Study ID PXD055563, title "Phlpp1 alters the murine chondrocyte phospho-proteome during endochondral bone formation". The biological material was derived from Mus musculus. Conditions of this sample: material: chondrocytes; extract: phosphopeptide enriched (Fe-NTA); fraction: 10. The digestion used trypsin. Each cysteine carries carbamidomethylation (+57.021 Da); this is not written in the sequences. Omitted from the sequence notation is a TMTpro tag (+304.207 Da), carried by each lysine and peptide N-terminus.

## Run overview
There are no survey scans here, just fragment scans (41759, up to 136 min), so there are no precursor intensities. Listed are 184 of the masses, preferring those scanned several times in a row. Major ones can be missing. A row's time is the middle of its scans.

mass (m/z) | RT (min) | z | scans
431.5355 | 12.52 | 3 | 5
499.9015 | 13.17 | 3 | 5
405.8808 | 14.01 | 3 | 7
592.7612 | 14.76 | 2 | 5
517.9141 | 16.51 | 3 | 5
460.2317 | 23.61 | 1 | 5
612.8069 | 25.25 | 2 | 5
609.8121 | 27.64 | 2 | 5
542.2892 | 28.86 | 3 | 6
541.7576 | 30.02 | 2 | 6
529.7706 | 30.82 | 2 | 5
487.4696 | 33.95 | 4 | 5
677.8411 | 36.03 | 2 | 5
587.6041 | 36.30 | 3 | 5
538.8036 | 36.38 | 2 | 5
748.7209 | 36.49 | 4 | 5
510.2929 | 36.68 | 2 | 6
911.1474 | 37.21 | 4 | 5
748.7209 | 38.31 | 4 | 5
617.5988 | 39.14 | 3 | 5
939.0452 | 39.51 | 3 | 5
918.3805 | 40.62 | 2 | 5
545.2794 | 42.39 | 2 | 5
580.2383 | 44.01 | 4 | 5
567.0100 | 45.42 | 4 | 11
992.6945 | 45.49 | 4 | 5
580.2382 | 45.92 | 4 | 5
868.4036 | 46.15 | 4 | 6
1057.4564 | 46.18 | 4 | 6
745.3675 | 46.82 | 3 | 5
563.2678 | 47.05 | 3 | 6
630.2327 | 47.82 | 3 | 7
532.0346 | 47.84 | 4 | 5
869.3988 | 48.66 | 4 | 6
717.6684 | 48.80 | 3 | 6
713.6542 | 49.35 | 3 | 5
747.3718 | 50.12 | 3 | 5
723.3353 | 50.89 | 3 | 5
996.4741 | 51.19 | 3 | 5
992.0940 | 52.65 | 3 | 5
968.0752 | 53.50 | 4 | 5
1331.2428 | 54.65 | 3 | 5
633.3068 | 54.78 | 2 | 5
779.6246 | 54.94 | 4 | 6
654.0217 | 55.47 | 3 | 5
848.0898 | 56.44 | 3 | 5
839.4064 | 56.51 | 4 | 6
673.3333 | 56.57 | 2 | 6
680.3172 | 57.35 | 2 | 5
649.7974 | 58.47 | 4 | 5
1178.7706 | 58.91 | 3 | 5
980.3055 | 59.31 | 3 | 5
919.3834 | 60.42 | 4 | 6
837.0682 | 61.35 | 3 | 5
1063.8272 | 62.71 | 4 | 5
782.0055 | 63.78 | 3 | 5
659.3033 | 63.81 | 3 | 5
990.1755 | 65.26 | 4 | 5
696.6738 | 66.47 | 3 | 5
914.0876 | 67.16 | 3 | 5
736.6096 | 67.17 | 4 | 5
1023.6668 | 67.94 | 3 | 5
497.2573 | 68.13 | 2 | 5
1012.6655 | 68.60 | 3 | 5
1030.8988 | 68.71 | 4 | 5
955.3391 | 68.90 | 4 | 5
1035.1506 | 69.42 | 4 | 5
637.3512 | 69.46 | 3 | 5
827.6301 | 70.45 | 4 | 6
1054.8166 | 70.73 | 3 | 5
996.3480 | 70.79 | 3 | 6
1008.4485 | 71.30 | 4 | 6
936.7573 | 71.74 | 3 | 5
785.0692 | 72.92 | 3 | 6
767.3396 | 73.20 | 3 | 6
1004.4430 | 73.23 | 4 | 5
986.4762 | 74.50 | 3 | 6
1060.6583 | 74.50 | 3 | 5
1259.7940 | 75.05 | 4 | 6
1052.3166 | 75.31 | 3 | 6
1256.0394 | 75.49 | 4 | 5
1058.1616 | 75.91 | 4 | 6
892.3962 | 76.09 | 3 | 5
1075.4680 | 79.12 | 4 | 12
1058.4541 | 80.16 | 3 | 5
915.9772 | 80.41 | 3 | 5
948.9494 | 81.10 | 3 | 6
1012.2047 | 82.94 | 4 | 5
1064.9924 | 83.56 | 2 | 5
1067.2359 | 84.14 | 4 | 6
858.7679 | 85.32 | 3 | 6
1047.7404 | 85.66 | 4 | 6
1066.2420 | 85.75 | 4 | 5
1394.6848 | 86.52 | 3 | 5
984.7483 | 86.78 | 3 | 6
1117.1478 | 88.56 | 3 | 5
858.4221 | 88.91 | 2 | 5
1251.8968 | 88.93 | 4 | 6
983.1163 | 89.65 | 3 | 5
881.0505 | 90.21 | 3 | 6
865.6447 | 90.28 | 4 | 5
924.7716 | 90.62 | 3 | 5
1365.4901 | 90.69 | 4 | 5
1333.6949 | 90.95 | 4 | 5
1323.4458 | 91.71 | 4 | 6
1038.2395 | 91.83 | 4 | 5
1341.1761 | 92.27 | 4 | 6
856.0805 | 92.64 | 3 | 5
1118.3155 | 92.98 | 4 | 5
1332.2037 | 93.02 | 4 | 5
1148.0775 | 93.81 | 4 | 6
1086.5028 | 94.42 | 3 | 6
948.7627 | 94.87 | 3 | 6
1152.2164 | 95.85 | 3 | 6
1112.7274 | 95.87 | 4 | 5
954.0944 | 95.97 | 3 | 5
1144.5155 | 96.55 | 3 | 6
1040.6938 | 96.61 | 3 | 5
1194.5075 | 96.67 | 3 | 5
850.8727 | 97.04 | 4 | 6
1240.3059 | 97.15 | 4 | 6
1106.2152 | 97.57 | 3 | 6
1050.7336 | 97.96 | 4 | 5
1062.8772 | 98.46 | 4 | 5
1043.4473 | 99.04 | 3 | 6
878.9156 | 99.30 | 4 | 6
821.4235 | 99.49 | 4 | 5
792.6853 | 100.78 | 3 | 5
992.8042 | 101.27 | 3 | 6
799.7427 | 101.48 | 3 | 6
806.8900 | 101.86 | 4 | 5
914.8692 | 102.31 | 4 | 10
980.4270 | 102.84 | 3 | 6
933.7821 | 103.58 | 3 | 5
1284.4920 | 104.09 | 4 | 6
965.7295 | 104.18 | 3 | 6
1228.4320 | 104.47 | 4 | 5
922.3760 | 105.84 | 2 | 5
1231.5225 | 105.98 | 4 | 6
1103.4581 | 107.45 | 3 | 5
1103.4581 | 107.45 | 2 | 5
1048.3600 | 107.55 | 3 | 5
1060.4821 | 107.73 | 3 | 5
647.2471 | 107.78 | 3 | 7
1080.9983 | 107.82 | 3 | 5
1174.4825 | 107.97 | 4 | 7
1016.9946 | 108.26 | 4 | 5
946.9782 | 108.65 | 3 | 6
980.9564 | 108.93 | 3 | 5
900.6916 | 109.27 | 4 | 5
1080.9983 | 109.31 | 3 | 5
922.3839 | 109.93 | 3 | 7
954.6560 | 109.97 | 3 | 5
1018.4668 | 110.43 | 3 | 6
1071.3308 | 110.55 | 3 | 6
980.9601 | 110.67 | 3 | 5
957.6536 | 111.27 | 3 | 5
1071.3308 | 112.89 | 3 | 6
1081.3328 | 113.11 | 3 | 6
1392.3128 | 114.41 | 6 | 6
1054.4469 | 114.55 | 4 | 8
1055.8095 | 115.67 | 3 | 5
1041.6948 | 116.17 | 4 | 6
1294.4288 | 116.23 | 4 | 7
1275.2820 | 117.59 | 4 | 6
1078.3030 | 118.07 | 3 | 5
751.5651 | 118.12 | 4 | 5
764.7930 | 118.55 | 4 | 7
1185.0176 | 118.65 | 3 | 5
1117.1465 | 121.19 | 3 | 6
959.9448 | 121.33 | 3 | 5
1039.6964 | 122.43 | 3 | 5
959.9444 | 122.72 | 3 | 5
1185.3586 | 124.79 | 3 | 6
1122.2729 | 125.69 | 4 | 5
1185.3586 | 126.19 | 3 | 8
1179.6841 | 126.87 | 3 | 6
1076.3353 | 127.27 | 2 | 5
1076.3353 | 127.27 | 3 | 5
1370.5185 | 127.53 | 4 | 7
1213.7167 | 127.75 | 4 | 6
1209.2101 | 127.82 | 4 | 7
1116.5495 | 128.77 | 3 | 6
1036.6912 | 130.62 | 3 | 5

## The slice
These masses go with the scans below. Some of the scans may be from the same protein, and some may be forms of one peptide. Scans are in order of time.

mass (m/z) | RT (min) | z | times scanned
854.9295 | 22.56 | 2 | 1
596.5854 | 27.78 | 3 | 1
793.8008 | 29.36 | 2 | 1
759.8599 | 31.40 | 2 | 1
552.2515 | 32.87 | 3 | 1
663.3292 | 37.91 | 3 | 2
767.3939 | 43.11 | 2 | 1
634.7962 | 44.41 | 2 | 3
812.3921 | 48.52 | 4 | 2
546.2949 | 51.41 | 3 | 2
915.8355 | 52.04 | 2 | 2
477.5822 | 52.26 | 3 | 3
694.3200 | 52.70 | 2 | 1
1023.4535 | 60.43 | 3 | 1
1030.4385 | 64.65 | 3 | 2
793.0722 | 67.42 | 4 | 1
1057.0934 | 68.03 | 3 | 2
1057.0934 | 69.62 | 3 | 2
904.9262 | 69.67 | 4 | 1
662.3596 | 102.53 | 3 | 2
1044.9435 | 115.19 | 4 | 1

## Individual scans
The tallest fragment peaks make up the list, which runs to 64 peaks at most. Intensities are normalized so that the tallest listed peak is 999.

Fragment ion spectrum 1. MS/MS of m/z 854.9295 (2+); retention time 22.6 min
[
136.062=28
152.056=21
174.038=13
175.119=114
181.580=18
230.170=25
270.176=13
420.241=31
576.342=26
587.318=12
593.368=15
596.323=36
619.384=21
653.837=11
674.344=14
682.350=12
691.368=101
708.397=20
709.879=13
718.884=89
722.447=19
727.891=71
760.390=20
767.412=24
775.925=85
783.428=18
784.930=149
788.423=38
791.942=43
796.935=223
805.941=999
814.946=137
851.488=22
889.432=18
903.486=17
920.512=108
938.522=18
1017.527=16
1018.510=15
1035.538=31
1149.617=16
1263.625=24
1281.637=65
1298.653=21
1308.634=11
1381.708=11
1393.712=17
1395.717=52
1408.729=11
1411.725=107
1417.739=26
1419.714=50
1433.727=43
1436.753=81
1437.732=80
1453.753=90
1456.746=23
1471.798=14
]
Peak assignments: y1 = 175.119, y3 = 722.447, y4 = 851.488, b1 = 420.241, b2 = 576.342, b3 = 691.368, b6 = 1419.714, y5-H3PO4 = 920.512, y6-H3PO4 = 1035.538, y7-H3PO4^2 = 596.323, b3-NH3 = 674.344, b4-H3PO4 = 760.390, b5-H3PO4 = 889.432, b7-H3PO4 = 1436.753, b7-H3PO4^2 = 718.884, prec-H3PO4^2 = 805.941
Top candidate: DRDS[+79.9663]EKDR, firm, 99%
Source protein: Pre-mRNA-processing factor 40 homolog A (Prpf40a, Q9R1C7)

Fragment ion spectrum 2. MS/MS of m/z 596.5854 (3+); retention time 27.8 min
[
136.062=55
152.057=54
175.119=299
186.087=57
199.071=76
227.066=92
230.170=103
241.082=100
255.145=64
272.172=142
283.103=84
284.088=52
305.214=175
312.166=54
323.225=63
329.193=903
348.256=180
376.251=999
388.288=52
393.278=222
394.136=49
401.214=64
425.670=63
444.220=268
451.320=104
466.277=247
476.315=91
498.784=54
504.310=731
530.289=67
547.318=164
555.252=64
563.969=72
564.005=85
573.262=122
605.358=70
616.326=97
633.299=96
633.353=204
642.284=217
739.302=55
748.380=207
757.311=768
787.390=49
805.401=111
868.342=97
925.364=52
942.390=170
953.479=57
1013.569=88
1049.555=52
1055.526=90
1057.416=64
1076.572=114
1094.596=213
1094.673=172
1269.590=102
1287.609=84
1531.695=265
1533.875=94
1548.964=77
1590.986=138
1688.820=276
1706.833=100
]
Peak assignments: y1 = 175.119, y2 = 272.172, y3 = 329.193, y4 = 444.220, y5 = 573.262, b1 = 376.251, b2 = 504.310, b3 = 633.353, b4 = 748.380, b5 = 805.401, y2-NH3 = 255.145, y3-NH3 = 312.166, y5-H2O = 555.252, y6-H3PO4 = 642.284, y7-H3PO4 = 757.311, y9-H3PO4 = 942.390, y10-H3PO4 = 1057.416, b3-NH3 = 616.326, b5-H2O = 787.390, a1 = 348.256, a2 = 476.315, a3 = 605.358, GQ internal = 186.087, intact tag = 305.214
Top candidate: AQEDGQDS[+79.9663]EDGPR, firm, 99%
Source protein: Hepatoma-derived growth factor-related protein 2 (Hdgfl2, Q3UMU9)

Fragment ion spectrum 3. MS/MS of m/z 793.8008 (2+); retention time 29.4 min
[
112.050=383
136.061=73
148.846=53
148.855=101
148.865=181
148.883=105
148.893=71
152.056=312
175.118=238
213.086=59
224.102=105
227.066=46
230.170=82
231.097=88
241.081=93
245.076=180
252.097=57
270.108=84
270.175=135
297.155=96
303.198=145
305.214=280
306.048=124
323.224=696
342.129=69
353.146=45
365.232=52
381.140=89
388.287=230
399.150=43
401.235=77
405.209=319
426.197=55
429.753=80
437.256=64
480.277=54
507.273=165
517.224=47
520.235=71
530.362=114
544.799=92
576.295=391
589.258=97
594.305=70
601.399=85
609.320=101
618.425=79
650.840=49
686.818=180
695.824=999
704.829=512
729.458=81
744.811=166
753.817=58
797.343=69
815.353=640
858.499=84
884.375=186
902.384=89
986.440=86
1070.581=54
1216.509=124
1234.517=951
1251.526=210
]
Peak assignments: y1 = 175.118, y3 = 405.209, y4 = 520.235, b2 = 507.273, y5-H3PO4 = 589.258, y7-H3PO4 = 815.353, b3-H3PO4 = 576.295, prec-H3PO4^2 = 744.811, intact tag = 305.214
Top candidate: SDS[+79.9663]PES[+79.9663]DTER, good, 95%
Source protein: Pre-mRNA-processing factor 40 homolog A (Prpf40a, Q9R1C7)

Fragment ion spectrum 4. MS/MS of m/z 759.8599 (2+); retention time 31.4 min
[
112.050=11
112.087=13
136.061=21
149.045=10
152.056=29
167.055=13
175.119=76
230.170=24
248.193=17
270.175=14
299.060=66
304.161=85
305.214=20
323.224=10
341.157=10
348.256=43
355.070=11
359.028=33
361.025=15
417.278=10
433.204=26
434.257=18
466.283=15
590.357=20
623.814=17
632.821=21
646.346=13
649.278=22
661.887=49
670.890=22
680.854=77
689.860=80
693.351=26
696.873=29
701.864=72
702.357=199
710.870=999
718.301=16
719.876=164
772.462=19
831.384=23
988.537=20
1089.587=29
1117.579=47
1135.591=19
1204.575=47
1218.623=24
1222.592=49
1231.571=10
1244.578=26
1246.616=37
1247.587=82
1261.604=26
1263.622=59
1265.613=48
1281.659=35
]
Peak assignments: y1 = 175.119, y2 = 304.161, y3 = 433.204, y5 = 649.278, b1 = 434.257, b2 = 590.357, y6-H3PO4 = 718.301, y7-H3PO4 = 831.384, b4-H3PO4 = 772.462, b6-H3PO4 = 988.537, b7-H3PO4 = 1117.579, b8-H3PO4 = 1246.616, b8-H3PO4^2 = 623.814, prec-H3PO4^2 = 710.870, R-NH3 immonium = 112.087, intact tag = 305.214
Top candidate: ERIS[+79.9663]SEEER, good, 95%
Source protein: MICOS complex subunit Mic19 (Chchd3, Q9CRB9)

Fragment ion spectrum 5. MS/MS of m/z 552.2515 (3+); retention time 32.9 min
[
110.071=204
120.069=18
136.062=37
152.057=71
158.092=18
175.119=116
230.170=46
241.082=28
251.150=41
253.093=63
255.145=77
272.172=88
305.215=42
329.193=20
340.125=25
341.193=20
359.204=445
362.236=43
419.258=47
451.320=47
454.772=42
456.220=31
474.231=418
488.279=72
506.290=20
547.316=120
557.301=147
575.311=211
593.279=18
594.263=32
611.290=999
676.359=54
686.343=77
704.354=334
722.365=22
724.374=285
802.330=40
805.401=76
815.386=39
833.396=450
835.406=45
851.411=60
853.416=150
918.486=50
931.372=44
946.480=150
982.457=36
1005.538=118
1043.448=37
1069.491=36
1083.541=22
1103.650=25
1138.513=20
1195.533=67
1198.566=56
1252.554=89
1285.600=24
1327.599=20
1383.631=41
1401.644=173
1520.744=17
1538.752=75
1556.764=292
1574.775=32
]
Peak assignments: y1 = 175.119, y2 = 272.172, y3 = 359.204, y4 = 474.231, y5 = 611.290, y6 = 724.374, y7 = 853.416, y8 = 982.457, y9 = 1069.491, b1 = 362.236, b2 = 419.258, b5 = 802.330, b6 = 931.372, y1-NH3 = 158.092, y2-NH3 = 255.145, y3-H2O = 341.193, y4-H2O = 456.220, y5-H2O = 593.279, y5-NH3 = 594.263, y7-H2O = 835.406, y10-H3PO4 = 1138.513, y11-H3PO4 = 1195.533, b3-H3PO4 = 488.279, b4-H3PO4 = 575.311, b5-H3PO4 = 704.354, b6-H3PO4 = 833.396, b7-H3PO4 = 946.480, b8-H3PO4 = 1083.541, b9-H3PO4 = 1198.566, b10-H3PO4 = 1285.600, LH internal = 251.150, HD internal = 253.093, HDS internal = 340.125, H immonium = 110.071, intact tag = 305.215
Top candidate: GGS[+79.9663]SEELHDSPR, tentative, 50%; GGSS[+79.9663]EELHDSPR, tentative, 45%
The fragments leave the site open.
Source protein: Hepatoma-derived growth factor-related protein 2 (Hdgfl2, Q3UMU9)

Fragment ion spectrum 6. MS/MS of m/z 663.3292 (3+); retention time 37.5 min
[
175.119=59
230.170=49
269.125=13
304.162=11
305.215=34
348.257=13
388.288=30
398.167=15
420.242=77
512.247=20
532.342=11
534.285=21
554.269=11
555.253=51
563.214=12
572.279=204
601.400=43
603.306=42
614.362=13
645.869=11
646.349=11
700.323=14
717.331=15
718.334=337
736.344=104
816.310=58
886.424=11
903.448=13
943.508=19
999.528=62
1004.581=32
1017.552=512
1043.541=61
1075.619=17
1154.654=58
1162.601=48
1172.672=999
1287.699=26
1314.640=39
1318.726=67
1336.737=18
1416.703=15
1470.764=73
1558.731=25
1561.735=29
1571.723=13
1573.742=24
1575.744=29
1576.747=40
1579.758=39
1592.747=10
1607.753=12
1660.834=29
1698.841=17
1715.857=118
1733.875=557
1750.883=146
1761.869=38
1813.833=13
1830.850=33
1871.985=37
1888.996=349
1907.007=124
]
Peak assignments: y1 = 175.119, y2 = 304.162, y5 = 572.279, y6 = 1004.581, y7 = 1075.619, y8 = 1172.672, y9 = 1287.699, b1 = 420.242, b2 = 534.285, b4 = 816.310, b7 = 1416.703, y5-H2O = 554.269, y5-NH3 = 555.253, y8-H2O = 1154.654, y11-H3PO4 = 1470.764, b3-H3PO4 = 603.306, b4-H3PO4 = 718.334, b6-H3PO4 = 886.424, b7-H3PO4 = 1318.726, PGN internal = 269.125, PGNE internal = 398.167, PAK internal = 601.400, intact tag = 305.215
Top candidate: DNS[+79.9663]DPAKPGNER, firm, 99%
Source protein: Hepatoma-derived growth factor-related protein 2 (Hdgfl2, Q3UMU9)

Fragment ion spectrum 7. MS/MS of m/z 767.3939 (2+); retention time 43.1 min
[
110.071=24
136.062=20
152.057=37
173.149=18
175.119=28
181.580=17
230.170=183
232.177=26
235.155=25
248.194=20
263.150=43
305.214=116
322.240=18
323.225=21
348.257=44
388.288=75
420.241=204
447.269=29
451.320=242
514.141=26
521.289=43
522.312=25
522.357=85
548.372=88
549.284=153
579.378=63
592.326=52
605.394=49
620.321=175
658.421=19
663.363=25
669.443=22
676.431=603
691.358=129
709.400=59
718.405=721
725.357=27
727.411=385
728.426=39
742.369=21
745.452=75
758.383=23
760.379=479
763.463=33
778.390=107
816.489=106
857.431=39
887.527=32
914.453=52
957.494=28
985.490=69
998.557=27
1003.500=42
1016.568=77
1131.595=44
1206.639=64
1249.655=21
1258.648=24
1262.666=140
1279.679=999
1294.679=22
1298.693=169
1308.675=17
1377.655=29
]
Peak assignments: y1 = 451.320, y2 = 522.357, y3 = 579.378, y4 = 676.431, b1 = 420.241, b2 = 549.284, b3 = 620.321, b4 = 691.358, y4-H2O = 658.421, y5-H3PO4 = 745.452, y6-H3PO4 = 816.489, y7-H3PO4 = 887.527, y8-H3PO4 = 1016.568, b5-H3PO4 = 760.379, b6-H3PO4 = 857.431, a2 = 521.289, a3 = 592.326, a4 = 663.363, prec-H3PO4^2 = 718.405, prec-H2O^2 = 758.383, intact tag = 305.214
Top candidate: DEAAS[+79.9663]PGAK, firm, 99%
Source protein: Transcription factor 20 (Tcf20, Q9EPQ8)

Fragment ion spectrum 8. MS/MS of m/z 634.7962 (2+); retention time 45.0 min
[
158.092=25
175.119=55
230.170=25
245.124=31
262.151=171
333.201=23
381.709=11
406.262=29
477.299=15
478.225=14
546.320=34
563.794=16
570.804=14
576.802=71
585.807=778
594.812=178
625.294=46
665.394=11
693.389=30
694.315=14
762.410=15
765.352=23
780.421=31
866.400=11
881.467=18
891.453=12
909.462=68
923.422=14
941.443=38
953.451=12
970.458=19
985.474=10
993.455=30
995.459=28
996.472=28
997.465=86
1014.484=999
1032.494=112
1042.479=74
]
Peak assignments: y1 = 175.119, y2 = 262.151, y4 = 478.225, y5 = 625.294, b1 = 406.262, b2 = 477.299, y1-NH3 = 158.092, y2-NH3 = 245.124, y6-H3PO4 = 694.315, y7-H3PO4 = 765.352, b3-H3PO4 = 546.320, b4-H3PO4 = 693.389, b5-H3PO4 = 780.421, b6-H3PO4 = 909.462, prec-H3PO4^2 = 585.807
Top candidate: TAS[+79.9663]FSESR, firm, 99%
Source protein: ATP-citrate synthase (Acly, Q91V92)

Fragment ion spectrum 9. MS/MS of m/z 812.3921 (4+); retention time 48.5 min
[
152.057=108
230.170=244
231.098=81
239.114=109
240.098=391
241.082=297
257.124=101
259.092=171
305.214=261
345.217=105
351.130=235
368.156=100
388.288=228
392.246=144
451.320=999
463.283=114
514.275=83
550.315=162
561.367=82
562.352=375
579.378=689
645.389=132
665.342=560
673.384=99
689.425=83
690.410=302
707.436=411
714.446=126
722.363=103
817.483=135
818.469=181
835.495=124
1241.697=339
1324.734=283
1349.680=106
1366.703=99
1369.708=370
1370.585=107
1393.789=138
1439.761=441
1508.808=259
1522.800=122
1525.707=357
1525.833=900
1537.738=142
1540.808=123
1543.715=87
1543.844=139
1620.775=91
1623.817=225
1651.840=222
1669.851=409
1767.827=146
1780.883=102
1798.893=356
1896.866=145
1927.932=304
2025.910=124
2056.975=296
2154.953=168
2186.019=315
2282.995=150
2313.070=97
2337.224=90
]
Peak assignments: y1 = 451.320, y2 = 579.378, y3 = 707.436, y4 = 835.495, b1 = 392.246, b2 = 463.283, b3 = 550.315, b4 = 665.342, b5 = 722.363, b9 = 1537.738, b11 = 1767.827, b12 = 1896.866, b13 = 2025.910, b14 = 2154.953, y2-H2O = 561.367, y2-NH3 = 562.352, y3-H2O = 689.425, y3-NH3 = 690.410, y4-H2O = 817.483, y4-NH3 = 818.469, b8-H3PO4 = 1324.734, b9-H3PO4 = 1439.761, b10-H3PO4 = 1540.808, b10-H2O = 1620.775, b11-H3PO4 = 1669.851, b12-H3PO4 = 1798.893, b13-H3PO4 = 1927.932, b14-H3PO4 = 2056.975, b15-H3PO4 = 2186.019, TE internal = 231.098, EE-H2O internal = 241.082, QQ internal = 257.124, EE internal = 259.092, intact tag = 305.214
Top candidate: SASN[+0.9840]GS[+79.9663]KTDTEEEEEQQQQK, good, 90%
Source protein: Transcription factor 20 (Tcf20, Q9EPQ8)

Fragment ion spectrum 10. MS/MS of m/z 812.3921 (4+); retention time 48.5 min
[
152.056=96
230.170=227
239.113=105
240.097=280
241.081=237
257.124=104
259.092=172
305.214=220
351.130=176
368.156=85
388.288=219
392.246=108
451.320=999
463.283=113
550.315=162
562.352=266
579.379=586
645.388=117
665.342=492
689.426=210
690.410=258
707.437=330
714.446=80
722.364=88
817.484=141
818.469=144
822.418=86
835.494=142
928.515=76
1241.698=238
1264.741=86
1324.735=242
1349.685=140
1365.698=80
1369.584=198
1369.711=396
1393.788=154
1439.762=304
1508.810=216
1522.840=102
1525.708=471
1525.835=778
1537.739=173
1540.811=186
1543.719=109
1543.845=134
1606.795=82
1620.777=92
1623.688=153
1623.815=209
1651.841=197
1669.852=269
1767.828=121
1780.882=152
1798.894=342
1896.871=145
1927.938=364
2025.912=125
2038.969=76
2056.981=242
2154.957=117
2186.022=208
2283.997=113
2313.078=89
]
The same precursor as scan 9 and at about the same time. A modification may sit on another residue here, which would move the fragments between the two sites. Shared peaks include scan 9's b11, b12, b13, b14, y1, y2, y3 and y4.
Peak assignments: y1 = 451.320, y2 = 579.379, y3 = 707.437, y4 = 835.494, b1 = 392.246, b2 = 463.283, b3 = 550.315, b4 = 665.342, b5 = 722.364, b7 = 1241.698, b11 = 1767.828, b12 = 1896.871, b13 = 2025.912, b14 = 2154.957, b15 = 2283.997, y2-NH3 = 562.352, y3-H2O = 689.426, y3-NH3 = 690.410, y4-H2O = 817.484, y4-NH3 = 818.469, b8-H2O = 1324.735, b9-H2O = 1439.762, b10-H3PO4 = 1540.811, b10-H2O = 1620.777, b11-H3PO4 = 1669.852, b12-H3PO4 = 1798.894, b13-H3PO4 = 1927.938, b14-H3PO4 = 2056.981, b15-H3PO4 = 2186.022, EE-H2O internal = 241.081, QQ internal = 257.124, EE internal = 259.092, intact tag = 305.214
Top candidate: SASN[+0.9840]GSKTDT[+79.9663]EEEEEQQQQK, good, 90%
Source protein: Transcription factor 20 (Tcf20, Q9EPQ8)

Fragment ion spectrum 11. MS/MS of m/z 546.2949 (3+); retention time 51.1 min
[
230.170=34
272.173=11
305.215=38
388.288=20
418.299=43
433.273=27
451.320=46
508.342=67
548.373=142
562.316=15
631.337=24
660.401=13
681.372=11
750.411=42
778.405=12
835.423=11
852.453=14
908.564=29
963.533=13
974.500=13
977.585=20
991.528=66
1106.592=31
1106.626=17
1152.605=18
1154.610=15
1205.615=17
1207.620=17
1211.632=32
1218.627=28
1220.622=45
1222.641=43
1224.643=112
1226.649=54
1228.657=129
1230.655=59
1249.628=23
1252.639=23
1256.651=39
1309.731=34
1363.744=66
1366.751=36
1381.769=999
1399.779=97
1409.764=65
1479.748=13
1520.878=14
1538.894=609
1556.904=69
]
Peak assignments: y1 = 451.320, y2 = 548.373, y5 = 908.564, b1 = 433.273, b2 = 562.316, y6-H3PO4 = 977.585, y7-H3PO4 = 1106.626, b3-H3PO4 = 631.337, b4-H3PO4 = 778.405, b5-H3PO4 = 835.423, b6-H3PO4 = 991.528, intact tag = 305.215
Top candidate: QES[+79.9663]FGRPK, good, 90%
Source protein: Cdc42 effector protein 3 (Cdc42ep3, Q9CQC5)

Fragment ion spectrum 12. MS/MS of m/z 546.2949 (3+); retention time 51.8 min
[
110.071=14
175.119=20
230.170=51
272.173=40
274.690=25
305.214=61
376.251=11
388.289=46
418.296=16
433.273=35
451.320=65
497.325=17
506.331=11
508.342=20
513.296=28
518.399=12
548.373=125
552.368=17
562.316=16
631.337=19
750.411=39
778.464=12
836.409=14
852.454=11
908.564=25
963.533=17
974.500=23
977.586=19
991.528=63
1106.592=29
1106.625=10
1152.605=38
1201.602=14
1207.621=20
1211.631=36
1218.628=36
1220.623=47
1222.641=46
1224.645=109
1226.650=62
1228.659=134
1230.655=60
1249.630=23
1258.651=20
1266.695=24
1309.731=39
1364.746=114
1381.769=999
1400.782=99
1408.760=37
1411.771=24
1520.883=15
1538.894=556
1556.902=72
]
Same precursor as scan 11. The peaks in common include that scan's b1, b2, y1, y2 and y5.
Peak assignments: y1 = 451.320, y2 = 548.373, y2^2 = 274.690, y5 = 908.564, b1 = 433.273, b2 = 562.316, y6-H3PO4 = 977.586, y7-H3PO4 = 1106.625, b3-H3PO4 = 631.337, b6-H3PO4 = 991.528, intact tag = 305.214
Top candidate: QES[+79.9663]FGRPK, good, 90%
Source protein: Cdc42 effector protein 3 (Cdc42ep3, Q9CQC5)

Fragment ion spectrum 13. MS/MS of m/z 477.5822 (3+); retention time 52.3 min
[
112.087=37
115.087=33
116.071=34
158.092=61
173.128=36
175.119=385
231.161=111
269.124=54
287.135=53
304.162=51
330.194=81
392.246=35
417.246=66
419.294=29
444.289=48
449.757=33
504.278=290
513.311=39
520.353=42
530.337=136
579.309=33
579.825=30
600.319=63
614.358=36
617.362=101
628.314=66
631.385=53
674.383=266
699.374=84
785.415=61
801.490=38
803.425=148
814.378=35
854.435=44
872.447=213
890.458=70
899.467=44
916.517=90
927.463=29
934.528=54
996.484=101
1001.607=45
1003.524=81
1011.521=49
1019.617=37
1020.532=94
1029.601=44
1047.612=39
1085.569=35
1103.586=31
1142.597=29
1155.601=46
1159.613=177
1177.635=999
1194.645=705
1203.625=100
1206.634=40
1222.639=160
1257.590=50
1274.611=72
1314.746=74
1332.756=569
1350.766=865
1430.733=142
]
Peak assignments: y1 = 175.119, y2 = 304.162, y3 = 417.246, y4 = 504.278, y5 = 617.362, y6 = 674.383, y7 = 803.425, b1^2 = 231.161, b2 = 628.314, b4 = 814.378, b5 = 927.463, y1-NH3 = 158.092, y2-NH3 = 287.135, y7-H2O = 785.415, y8-H3PO4 = 872.447, b2-H3PO4 = 530.337, b3-H3PO4^2 = 330.194, b6-H3PO4 = 916.517, b6-H2O = 996.484, b7-H3PO4 = 1029.601, b8-H3PO4^2 = 579.825, a2 = 600.319, a5 = 899.467, prec = 1430.733, R-NH3 immonium = 112.087
Top candidate: RS[+79.9663]EGLSLER, firm, 99%
Source protein: Hepatoma-derived growth factor-related protein 2 (Hdgfl2, Q3UMU9)

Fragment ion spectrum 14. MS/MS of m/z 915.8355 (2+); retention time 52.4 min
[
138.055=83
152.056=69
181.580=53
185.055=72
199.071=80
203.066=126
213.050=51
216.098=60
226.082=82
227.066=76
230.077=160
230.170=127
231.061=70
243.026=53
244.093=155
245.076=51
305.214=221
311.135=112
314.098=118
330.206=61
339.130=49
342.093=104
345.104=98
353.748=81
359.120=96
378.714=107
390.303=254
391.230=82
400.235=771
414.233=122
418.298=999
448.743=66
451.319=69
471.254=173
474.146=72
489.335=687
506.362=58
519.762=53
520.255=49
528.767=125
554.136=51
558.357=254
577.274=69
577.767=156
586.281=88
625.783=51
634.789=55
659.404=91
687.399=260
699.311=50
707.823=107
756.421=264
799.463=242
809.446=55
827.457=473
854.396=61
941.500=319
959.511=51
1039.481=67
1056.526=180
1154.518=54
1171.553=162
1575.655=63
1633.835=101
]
Peak assignments: b1 = 418.298, b2 = 489.335, y2-H2O = 203.066, b3-H3PO4 = 558.357, b4-H3PO4 = 687.399, b5-H3PO4 = 854.396, b7-H3PO4 = 1039.481, b8-H3PO4 = 1154.518, a1 = 390.303, NDD internal = 345.104, DNE internal = 359.120, DDNE internal = 474.146, intact tag = 305.214
Top candidate: LAS[+79.9663]ES[+79.9663]ANDDNEDS, fair, 75%; LAS[+79.9663]ESANDDNEDS[+79.9663], speculative, 20%
The fragments leave the site open.
Source protein: Hepatoma-derived growth factor-related protein 2 (Hdgfl2, Q3UMU9)

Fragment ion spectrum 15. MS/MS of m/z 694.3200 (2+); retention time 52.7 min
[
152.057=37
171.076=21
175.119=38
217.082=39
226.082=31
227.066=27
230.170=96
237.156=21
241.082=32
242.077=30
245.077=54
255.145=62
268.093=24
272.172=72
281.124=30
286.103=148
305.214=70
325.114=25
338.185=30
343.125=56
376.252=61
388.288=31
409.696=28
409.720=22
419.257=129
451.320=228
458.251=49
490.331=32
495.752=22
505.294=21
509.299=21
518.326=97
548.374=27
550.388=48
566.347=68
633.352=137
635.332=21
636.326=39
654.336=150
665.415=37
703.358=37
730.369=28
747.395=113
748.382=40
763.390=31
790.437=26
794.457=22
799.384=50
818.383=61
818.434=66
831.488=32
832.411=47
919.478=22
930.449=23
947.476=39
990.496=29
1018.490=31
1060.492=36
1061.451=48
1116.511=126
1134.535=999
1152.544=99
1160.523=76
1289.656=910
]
Peak assignments: y1 = 175.119, y2 = 272.172, y3 = 458.251, b4 = 635.332, b5 = 763.390, y2-NH3 = 255.145, y7-H3PO4 = 799.384, b6-H3PO4 = 832.411, b7-H3PO4 = 1018.490, intact tag = 305.214
Top candidate: GESGQS[+79.9663]WPR, good, 90%
Source protein: Prostaglandin E synthase 3 (Ptges3, Q9R0Q7)

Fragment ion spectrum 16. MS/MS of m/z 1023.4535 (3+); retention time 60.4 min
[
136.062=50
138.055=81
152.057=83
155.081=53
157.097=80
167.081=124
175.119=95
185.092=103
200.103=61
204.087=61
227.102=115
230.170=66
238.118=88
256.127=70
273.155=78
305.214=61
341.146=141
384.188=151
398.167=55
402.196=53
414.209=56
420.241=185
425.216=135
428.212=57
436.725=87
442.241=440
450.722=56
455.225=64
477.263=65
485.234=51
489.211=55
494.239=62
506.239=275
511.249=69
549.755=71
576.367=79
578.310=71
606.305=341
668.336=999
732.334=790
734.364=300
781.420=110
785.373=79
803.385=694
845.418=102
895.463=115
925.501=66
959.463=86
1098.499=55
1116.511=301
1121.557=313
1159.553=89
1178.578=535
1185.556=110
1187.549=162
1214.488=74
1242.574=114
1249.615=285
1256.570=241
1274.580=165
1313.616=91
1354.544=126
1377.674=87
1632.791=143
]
Peak assignments: y1 = 175.119, y4 = 506.239, y6 = 732.334, y7 = 845.418, y8 = 959.463, y10 = 1185.556, y11 = 1242.574, y12 = 1313.616, b1 = 420.241, b2 = 477.263, b3 = 606.305, b4 = 734.364, b8 = 1214.488, y4-CH4SO = 442.241, y4-NH3 = 489.211, y6-CH4SO = 668.336, y7-CH4SO = 781.420, y7-H2O^2 = 414.209, y8-CH4SO = 895.463, y10-CH4SO = 1121.557, y11-CH4SO = 1178.578, y12-CH4SO = 1249.615, y13-CH4SO = 1377.674, y16-CH4SO = 1632.791, b5-H3PO4 = 803.385, b8-H3PO4 = 1116.511, b9-H3PO4 = 1187.549, b10-H3PO4 = 1274.580, b10-H2O = 1354.544, a3 = 578.310, GP internal = 155.081, PS-CO internal = 157.097, PS-H2O internal = 167.081, PS internal = 185.092, AQ internal = 200.103, PE internal = 227.102, ASP-H2O internal = 238.118, ASP internal = 256.127, PEN internal = 341.146, PSAQ internal = 384.188, GPEN internal = 398.167, PSAQA internal = 455.225, intact tag = 305.214
Top candidate: DGEQS[+79.9663]PSEASPSAQAGPENIPEPM[+15.9949]SR, firm, 99%
Source protein: Trafficking protein particle complex subunit 12 (Trappc12, Q8K2L8)

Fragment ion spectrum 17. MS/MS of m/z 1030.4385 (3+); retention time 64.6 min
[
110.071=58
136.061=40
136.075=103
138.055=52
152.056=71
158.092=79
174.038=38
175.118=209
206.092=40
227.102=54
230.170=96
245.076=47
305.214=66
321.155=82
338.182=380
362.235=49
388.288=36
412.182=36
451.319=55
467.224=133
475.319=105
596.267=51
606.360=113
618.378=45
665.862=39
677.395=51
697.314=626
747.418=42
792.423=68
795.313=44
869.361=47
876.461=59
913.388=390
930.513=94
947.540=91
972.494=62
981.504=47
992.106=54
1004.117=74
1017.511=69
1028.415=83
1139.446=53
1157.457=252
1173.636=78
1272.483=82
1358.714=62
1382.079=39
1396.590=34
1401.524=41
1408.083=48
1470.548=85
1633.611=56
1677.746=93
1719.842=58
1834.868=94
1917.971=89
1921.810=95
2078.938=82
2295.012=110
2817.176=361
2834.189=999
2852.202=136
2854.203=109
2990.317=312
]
Peak assignments: y1 = 175.118, y2 = 338.182, y3 = 467.224, y4 = 596.267, y5 = 697.314, y7 = 913.388, y8 = 1028.415, y9 = 1157.457, y10 = 1272.483, y11 = 1401.524, b1 = 362.235, b2 = 475.319, b3 = 606.360, b4 = 677.395, b7 = 947.540, b9 = 1173.636, b11 = 1358.714, y1-NH3 = 158.092, y2-NH3 = 321.155, y6-NH3 = 795.313, y9-H2O = 1139.446, y12-H3PO4 = 1470.548, y13-H3PO4 = 1633.611, b7-NH3 = 930.513, b14-H3PO4 = 1719.842, b15-H3PO4 = 1834.868, b17-H3PO4 = 2078.938, b19-H3PO4 = 2295.012, PE internal = 227.102, ED internal = 245.076, PEGQ internal = 412.182, Y immonium = 136.075, intact tag = 305.214
Top candidate: GLMAGGRPEGQYS[+79.9663]EDEDTDTEEYR, firm, 99%
Source protein: Chaperone Ric-8A (Ric8a, Q3TIR3)

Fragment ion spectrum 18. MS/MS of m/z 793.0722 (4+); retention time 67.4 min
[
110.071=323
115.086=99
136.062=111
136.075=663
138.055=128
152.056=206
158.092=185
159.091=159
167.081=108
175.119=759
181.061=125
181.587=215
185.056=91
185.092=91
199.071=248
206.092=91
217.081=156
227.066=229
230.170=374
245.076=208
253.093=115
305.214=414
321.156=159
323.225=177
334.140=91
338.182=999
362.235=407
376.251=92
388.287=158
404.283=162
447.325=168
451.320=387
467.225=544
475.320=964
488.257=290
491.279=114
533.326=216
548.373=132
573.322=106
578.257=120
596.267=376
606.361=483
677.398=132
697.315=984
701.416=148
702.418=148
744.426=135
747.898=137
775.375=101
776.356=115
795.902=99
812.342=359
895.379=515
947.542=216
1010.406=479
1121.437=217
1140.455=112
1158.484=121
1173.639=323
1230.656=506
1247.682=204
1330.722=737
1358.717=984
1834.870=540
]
Relative to scan 17, the neutral mass is about 79.97 Da heavier. Shared peaks include that scan's b7, b9, b11, y1, y2, y3, y4 and y5.
Peak assignments: y1 = 175.119, y2 = 338.182, y3 = 467.225, y4 = 596.267, y5 = 697.315, y6 = 812.342, b1 = 362.235, b2 = 475.320, b3 = 606.361, b4 = 677.398, b7 = 947.542, b9 = 1173.639, b10 = 1230.656, b11 = 1358.717, y1-NH3 = 158.092, y2-NH3 = 321.156, y4-H2O = 578.257, y7-H3PO4 = 895.379, y8-H3PO4 = 1010.406, b13-H3PO4^2 = 795.902, b15-H3PO4 = 1834.870, a2 = 447.325, a11 = 1330.722, DT-H2O internal = 199.071, DT internal = 217.081, ED-H2O internal = 227.066, ED internal = 245.076, Y immonium = 136.075, intact tag = 305.214
Top candidate: GLMAGGRPEGQYS[+79.9663]EDEDT[+79.9663]DTEEYR, firm, 98%
Source protein: Chaperone Ric-8A (Ric8a, Q3TIR3)

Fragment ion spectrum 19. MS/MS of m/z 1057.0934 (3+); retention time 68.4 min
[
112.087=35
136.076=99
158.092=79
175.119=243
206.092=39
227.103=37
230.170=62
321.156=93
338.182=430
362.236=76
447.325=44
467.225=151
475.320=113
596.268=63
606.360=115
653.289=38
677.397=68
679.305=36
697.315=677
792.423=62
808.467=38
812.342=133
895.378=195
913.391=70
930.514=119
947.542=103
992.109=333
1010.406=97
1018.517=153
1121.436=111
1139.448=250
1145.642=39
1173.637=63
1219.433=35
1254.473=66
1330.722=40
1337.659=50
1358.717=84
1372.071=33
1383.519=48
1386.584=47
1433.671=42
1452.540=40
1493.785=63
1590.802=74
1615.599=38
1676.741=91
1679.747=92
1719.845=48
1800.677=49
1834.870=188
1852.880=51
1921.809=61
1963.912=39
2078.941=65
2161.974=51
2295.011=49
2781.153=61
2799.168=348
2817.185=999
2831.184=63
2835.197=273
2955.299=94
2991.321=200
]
Same neutral mass as scan 18, in a different charge state. Shared peaks include scan 18's b9, b11, y1, y2, y3, y4, y5 and y6.
Peak assignments: y1 = 175.119, y2 = 338.182, y3 = 467.225, y4 = 596.268, y5 = 697.315, y6 = 812.342, b1 = 362.236, b2 = 475.320, b3 = 606.360, b4 = 677.397, b7 = 947.542, b9 = 1173.637, b11 = 1358.717, y1-NH3 = 158.092, y2-NH3 = 321.156, y5-H2O = 679.305, y7-H3PO4 = 895.378, y8-H3PO4 = 1010.406, y9-H3PO4 = 1139.448, y10-H3PO4 = 1254.473, y11-H3PO4 = 1383.519, b7-NH3 = 930.514, b13-H3PO4 = 1590.802, b14-H3PO4 = 1719.845, b15-H3PO4 = 1834.870, b16-H3PO4 = 1963.912, b17-H3PO4 = 2078.941, a2 = 447.325, a9 = 1145.642, a11 = 1330.722, PE internal = 227.103, R-NH3 immonium = 112.087, Y immonium = 136.076
Top candidate: GLMAGGRPEGQYS[+79.9663]EDEDT[+79.9663]DTEEYR, firm, 99%
Source protein: Chaperone Ric-8A (Ric8a, Q3TIR3)

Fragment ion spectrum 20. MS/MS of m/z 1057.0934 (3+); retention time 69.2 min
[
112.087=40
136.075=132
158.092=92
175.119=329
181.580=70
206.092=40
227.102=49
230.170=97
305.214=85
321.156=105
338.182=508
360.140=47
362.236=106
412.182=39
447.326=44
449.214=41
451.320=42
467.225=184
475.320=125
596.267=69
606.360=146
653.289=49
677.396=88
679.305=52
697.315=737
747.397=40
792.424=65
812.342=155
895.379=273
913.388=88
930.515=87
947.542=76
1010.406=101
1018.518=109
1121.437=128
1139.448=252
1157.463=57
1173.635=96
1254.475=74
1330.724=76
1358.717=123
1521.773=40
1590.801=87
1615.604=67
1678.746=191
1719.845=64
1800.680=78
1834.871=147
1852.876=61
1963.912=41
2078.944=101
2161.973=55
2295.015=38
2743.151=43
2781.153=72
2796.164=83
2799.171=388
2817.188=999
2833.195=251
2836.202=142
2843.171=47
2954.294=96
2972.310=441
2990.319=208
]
Same precursor as scan 19. The peaks in common include scan 19's b9, b11, y1, y2, y3, y4, y5 and y6.
Peak assignments: y1 = 175.119, y2 = 338.182, y3 = 467.225, y4 = 596.267, y5 = 697.315, y6 = 812.342, b1 = 362.236, b2 = 475.320, b3 = 606.360, b4 = 677.396, b7 = 947.542, b9 = 1173.635, b11 = 1358.717, b12 = 1521.773, y1-NH3 = 158.092, y2-NH3 = 321.156, y3-H2O = 449.214, y5-H2O = 679.305, y7-H3PO4 = 895.379, y8-H3PO4 = 1010.406, y9-H3PO4 = 1139.448, y10-H3PO4 = 1254.475, b7-NH3 = 930.515, b13-H3PO4 = 1590.801, b14-H3PO4 = 1719.845, b15-H3PO4 = 1834.871, b16-H3PO4 = 1963.912, b17-H3PO4 = 2078.944, a2 = 447.326, a11 = 1330.724, PE internal = 227.102, TEE internal = 360.140, PEGQ internal = 412.182, R-NH3 immonium = 112.087, Y immonium = 136.075, intact tag = 305.214
Top candidate: GLMAGGRPEGQYS[+79.9663]EDEDT[+79.9663]DTEEYR, firm, 99%
Source protein: Chaperone Ric-8A (Ric8a, Q3TIR3)

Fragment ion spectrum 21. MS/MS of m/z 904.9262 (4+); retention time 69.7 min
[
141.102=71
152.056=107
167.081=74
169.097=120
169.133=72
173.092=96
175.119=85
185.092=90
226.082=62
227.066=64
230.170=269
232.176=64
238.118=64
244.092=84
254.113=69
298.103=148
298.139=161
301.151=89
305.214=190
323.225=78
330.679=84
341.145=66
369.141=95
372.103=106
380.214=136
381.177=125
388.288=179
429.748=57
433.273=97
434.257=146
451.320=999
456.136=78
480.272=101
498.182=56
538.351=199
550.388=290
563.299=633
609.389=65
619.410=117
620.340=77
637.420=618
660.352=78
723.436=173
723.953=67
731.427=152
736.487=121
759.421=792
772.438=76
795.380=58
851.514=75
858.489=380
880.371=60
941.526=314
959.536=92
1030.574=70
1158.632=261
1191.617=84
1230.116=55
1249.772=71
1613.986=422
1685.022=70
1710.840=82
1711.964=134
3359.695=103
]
Peak assignments: y1 = 451.320, y2 = 550.388, y3 = 637.420, y4 = 736.487, y5 = 851.514, b1 = 434.257, b2 = 563.299, b3 = 660.352, b4 = 759.421, b5 = 858.489, b6 = 959.536, b7 = 1030.574, b8 = 1158.632, y3-H2O = 619.410, b6-H2O = 941.526, a4 = 731.427, PS-H2O internal = 167.081, TA internal = 173.092, PS internal = 185.092, TAQ internal = 301.151, intact tag = 305.214
Top candidate: EEPVVTAQPS[+79.9663]PSSSSSSSSSSSSDSDVSVK, speculative, 35%; EEPVVTAQPSPS[+79.9663]SSSSSSSSSSSDSDVSVK, speculative, 5%; EEPVVTAQPSPSS[+79.9663]SSSSSSSSSSDSDVSVK, speculative, 5%
The fragments leave the site open.
Source protein: Hepatoma-derived growth factor-related protein 2 (Hdgfl2, Q3UMU9), if the peptide is right

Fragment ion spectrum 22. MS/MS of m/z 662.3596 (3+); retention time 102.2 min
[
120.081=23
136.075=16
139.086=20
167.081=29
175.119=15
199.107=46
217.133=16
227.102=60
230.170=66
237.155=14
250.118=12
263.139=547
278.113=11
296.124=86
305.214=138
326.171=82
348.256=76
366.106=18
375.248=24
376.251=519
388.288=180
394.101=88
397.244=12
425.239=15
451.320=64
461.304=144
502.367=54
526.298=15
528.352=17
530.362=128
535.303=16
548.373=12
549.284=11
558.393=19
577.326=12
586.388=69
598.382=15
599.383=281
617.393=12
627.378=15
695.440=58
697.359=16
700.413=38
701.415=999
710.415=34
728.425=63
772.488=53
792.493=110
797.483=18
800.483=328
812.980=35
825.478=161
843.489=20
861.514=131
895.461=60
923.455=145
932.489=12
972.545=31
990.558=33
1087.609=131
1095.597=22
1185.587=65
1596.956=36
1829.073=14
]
Peak assignments: y2 = 263.139, y3 = 695.440, y4 = 792.493, y7 = 1185.587, b1 = 376.251, b3 = 586.388, b4 = 701.415, b5 = 800.483, y5-H3PO4 = 861.514, y6-H3PO4 = 990.558, y7-H3PO4 = 1087.609, b8-H3PO4 = 1095.597, b10-H3PO4^2 = 812.980, a1 = 348.256, a3 = 558.393, a5 = 772.488, PE-CO internal = 199.107, PE internal = 227.102, PLD internal = 326.171, PES[+79.9663] internal = 394.101, PLDV internal = 425.239, PK-CO internal = 502.367, PK internal = 530.362, S[+79.9663]PK internal = 697.359, PES[+79.9663]PK internal = 923.455, F immonium = 120.081, intact tag = 305.214
Top candidate: APLDVPES[+79.9663]PKPF, firm, 99%
Source protein: Trafficking protein particle complex subunit 12 (Trappc12, Q8K2L8)

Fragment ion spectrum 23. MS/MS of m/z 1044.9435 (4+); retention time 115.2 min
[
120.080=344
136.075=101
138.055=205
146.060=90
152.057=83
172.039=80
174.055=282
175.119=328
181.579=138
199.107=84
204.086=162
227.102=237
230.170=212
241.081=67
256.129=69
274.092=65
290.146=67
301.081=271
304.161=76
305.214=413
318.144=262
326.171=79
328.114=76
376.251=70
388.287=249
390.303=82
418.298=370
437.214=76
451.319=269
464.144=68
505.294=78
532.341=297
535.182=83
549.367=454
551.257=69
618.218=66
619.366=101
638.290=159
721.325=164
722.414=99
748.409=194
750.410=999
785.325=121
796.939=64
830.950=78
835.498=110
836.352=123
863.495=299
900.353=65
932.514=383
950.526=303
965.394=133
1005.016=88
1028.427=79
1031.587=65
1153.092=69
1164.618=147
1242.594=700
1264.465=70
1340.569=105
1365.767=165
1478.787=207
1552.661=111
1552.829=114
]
Peak assignments: y1 = 175.119, y2 = 290.146, y3 = 437.214, y4 = 551.257, y5 = 638.290, y6 = 785.325, y7 = 900.353, b1 = 418.298, b2 = 532.341, y6-CH4SO = 721.325, y7-CH4SO = 836.352, y8-CH4SO = 965.394, a1 = 390.303, F immonium = 120.080, intact tag = 305.214
Top candidate: LNWLS[+79.9663]VDFNNWKDWEDDS[+79.9663]DEDM[+15.9949]SNFDR, good, 90%
Source protein: Prostaglandin E synthase 3 (Ptges3, Q9R0Q7)

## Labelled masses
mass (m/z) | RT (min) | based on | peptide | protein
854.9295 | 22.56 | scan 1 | DRDS[+79.9663]EKDR | Prpf40a
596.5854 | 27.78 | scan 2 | AQEDGQDS[+79.9663]EDGPR | Hdgfl2
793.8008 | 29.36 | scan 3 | SDS[+79.9663]PES[+79.9663]DTER | Prpf40a
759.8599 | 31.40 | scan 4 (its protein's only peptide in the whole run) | ERIS[+79.9663]SEEER | Chchd3 (rests on one peptide)
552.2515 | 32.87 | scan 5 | GGS[+79.9663]SEELHDSPR (site uncertain) | Hdgfl2
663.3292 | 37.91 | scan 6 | DNS[+79.9663]DPAKPGNER | Hdgfl2
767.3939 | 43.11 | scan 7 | DEAAS[+79.9663]PGAK | Tcf20
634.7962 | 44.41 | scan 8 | TAS[+79.9663]FSESR | Acly
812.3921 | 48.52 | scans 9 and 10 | SASN[+0.9840]GS[+79.9663]KTDTEEEEEQQQQK | Tcf20
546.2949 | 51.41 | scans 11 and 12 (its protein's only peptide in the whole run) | QES[+79.9663]FGRPK | Cdc42ep3 (rests on one peptide)
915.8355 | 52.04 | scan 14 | LAS[+79.9663]ES[+79.9663]ANDDNEDS (site uncertain) | Hdgfl2
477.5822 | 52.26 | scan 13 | RS[+79.9663]EGLSLER | Hdgfl2
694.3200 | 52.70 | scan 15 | GESGQS[+79.9663]WPR | Ptges3
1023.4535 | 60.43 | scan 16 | DGEQS[+79.9663]PSEASPSAQAGPENIPEPM[+15.9949]SR | Trappc12
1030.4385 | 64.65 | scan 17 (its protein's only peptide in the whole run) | GLMAGGRPEGQYS[+79.9663]EDEDTDTEEYR | Ric8a (rests on one peptide)
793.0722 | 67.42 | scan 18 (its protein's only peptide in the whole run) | GLMAGGRPEGQYS[+79.9663]EDEDT[+79.9663]DTEEYR | Ric8a (rests on one peptide)
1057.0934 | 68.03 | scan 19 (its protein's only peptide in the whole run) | GLMAGGRPEGQYS[+79.9663]EDEDT[+79.9663]DTEEYR | Ric8a (rests on one peptide)
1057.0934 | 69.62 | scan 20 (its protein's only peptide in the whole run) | GLMAGGRPEGQYS[+79.9663]EDEDT[+79.9663]DTEEYR | Ric8a (rests on one peptide)
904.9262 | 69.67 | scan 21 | EEPVVTAQPS[+79.9663]PSSSSSSSSSSSSDSDVSVK (only a guess) | Hdgfl2, if the peptide is right
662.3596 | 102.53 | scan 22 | APLDVPES[+79.9663]PKPF | Trappc12
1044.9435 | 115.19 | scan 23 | LNWLS[+79.9663]VDFNNWKDWEDDS[+79.9663]DEDM[+15.9949]SNFDR | Ptges3

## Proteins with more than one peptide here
- Scans 1 and 3: 2 peptides of Pre-mRNA-processing factor 40 homolog A (Prpf40a, Q9R1C7). These scans cover residues 879-888 and 896-903 of its 953 residues.
- Scans 2, 5, 6, 13 and 14: 5 peptides of Hepatoma-derived growth factor-related protein 2 (Hdgfl2, Q3UMU9). These scans cover residues 449-457, 613-649 and 657-669 of its 669 residues. Scan 21 may belong here too.
- Scans 7, 9 and 10: 2 peptides of Transcription factor 20 (Tcf20, Q9EPQ8). These scans cover residues 608-616 and 1783-1802 of its 1987 residues.
- Scans 15 and 23: 2 peptides of Prostaglandin E synthase 3 (Ptges3, Q9R0Q7). These scans cover residues 80-88 and 96-122 of its 160 residues.
- Scans 16 and 22: 2 peptides of Trafficking protein particle complex subunit 12 (Trappc12, Q8K2L8). These scans cover residues 6-31 and 331-342 of its 797 residues.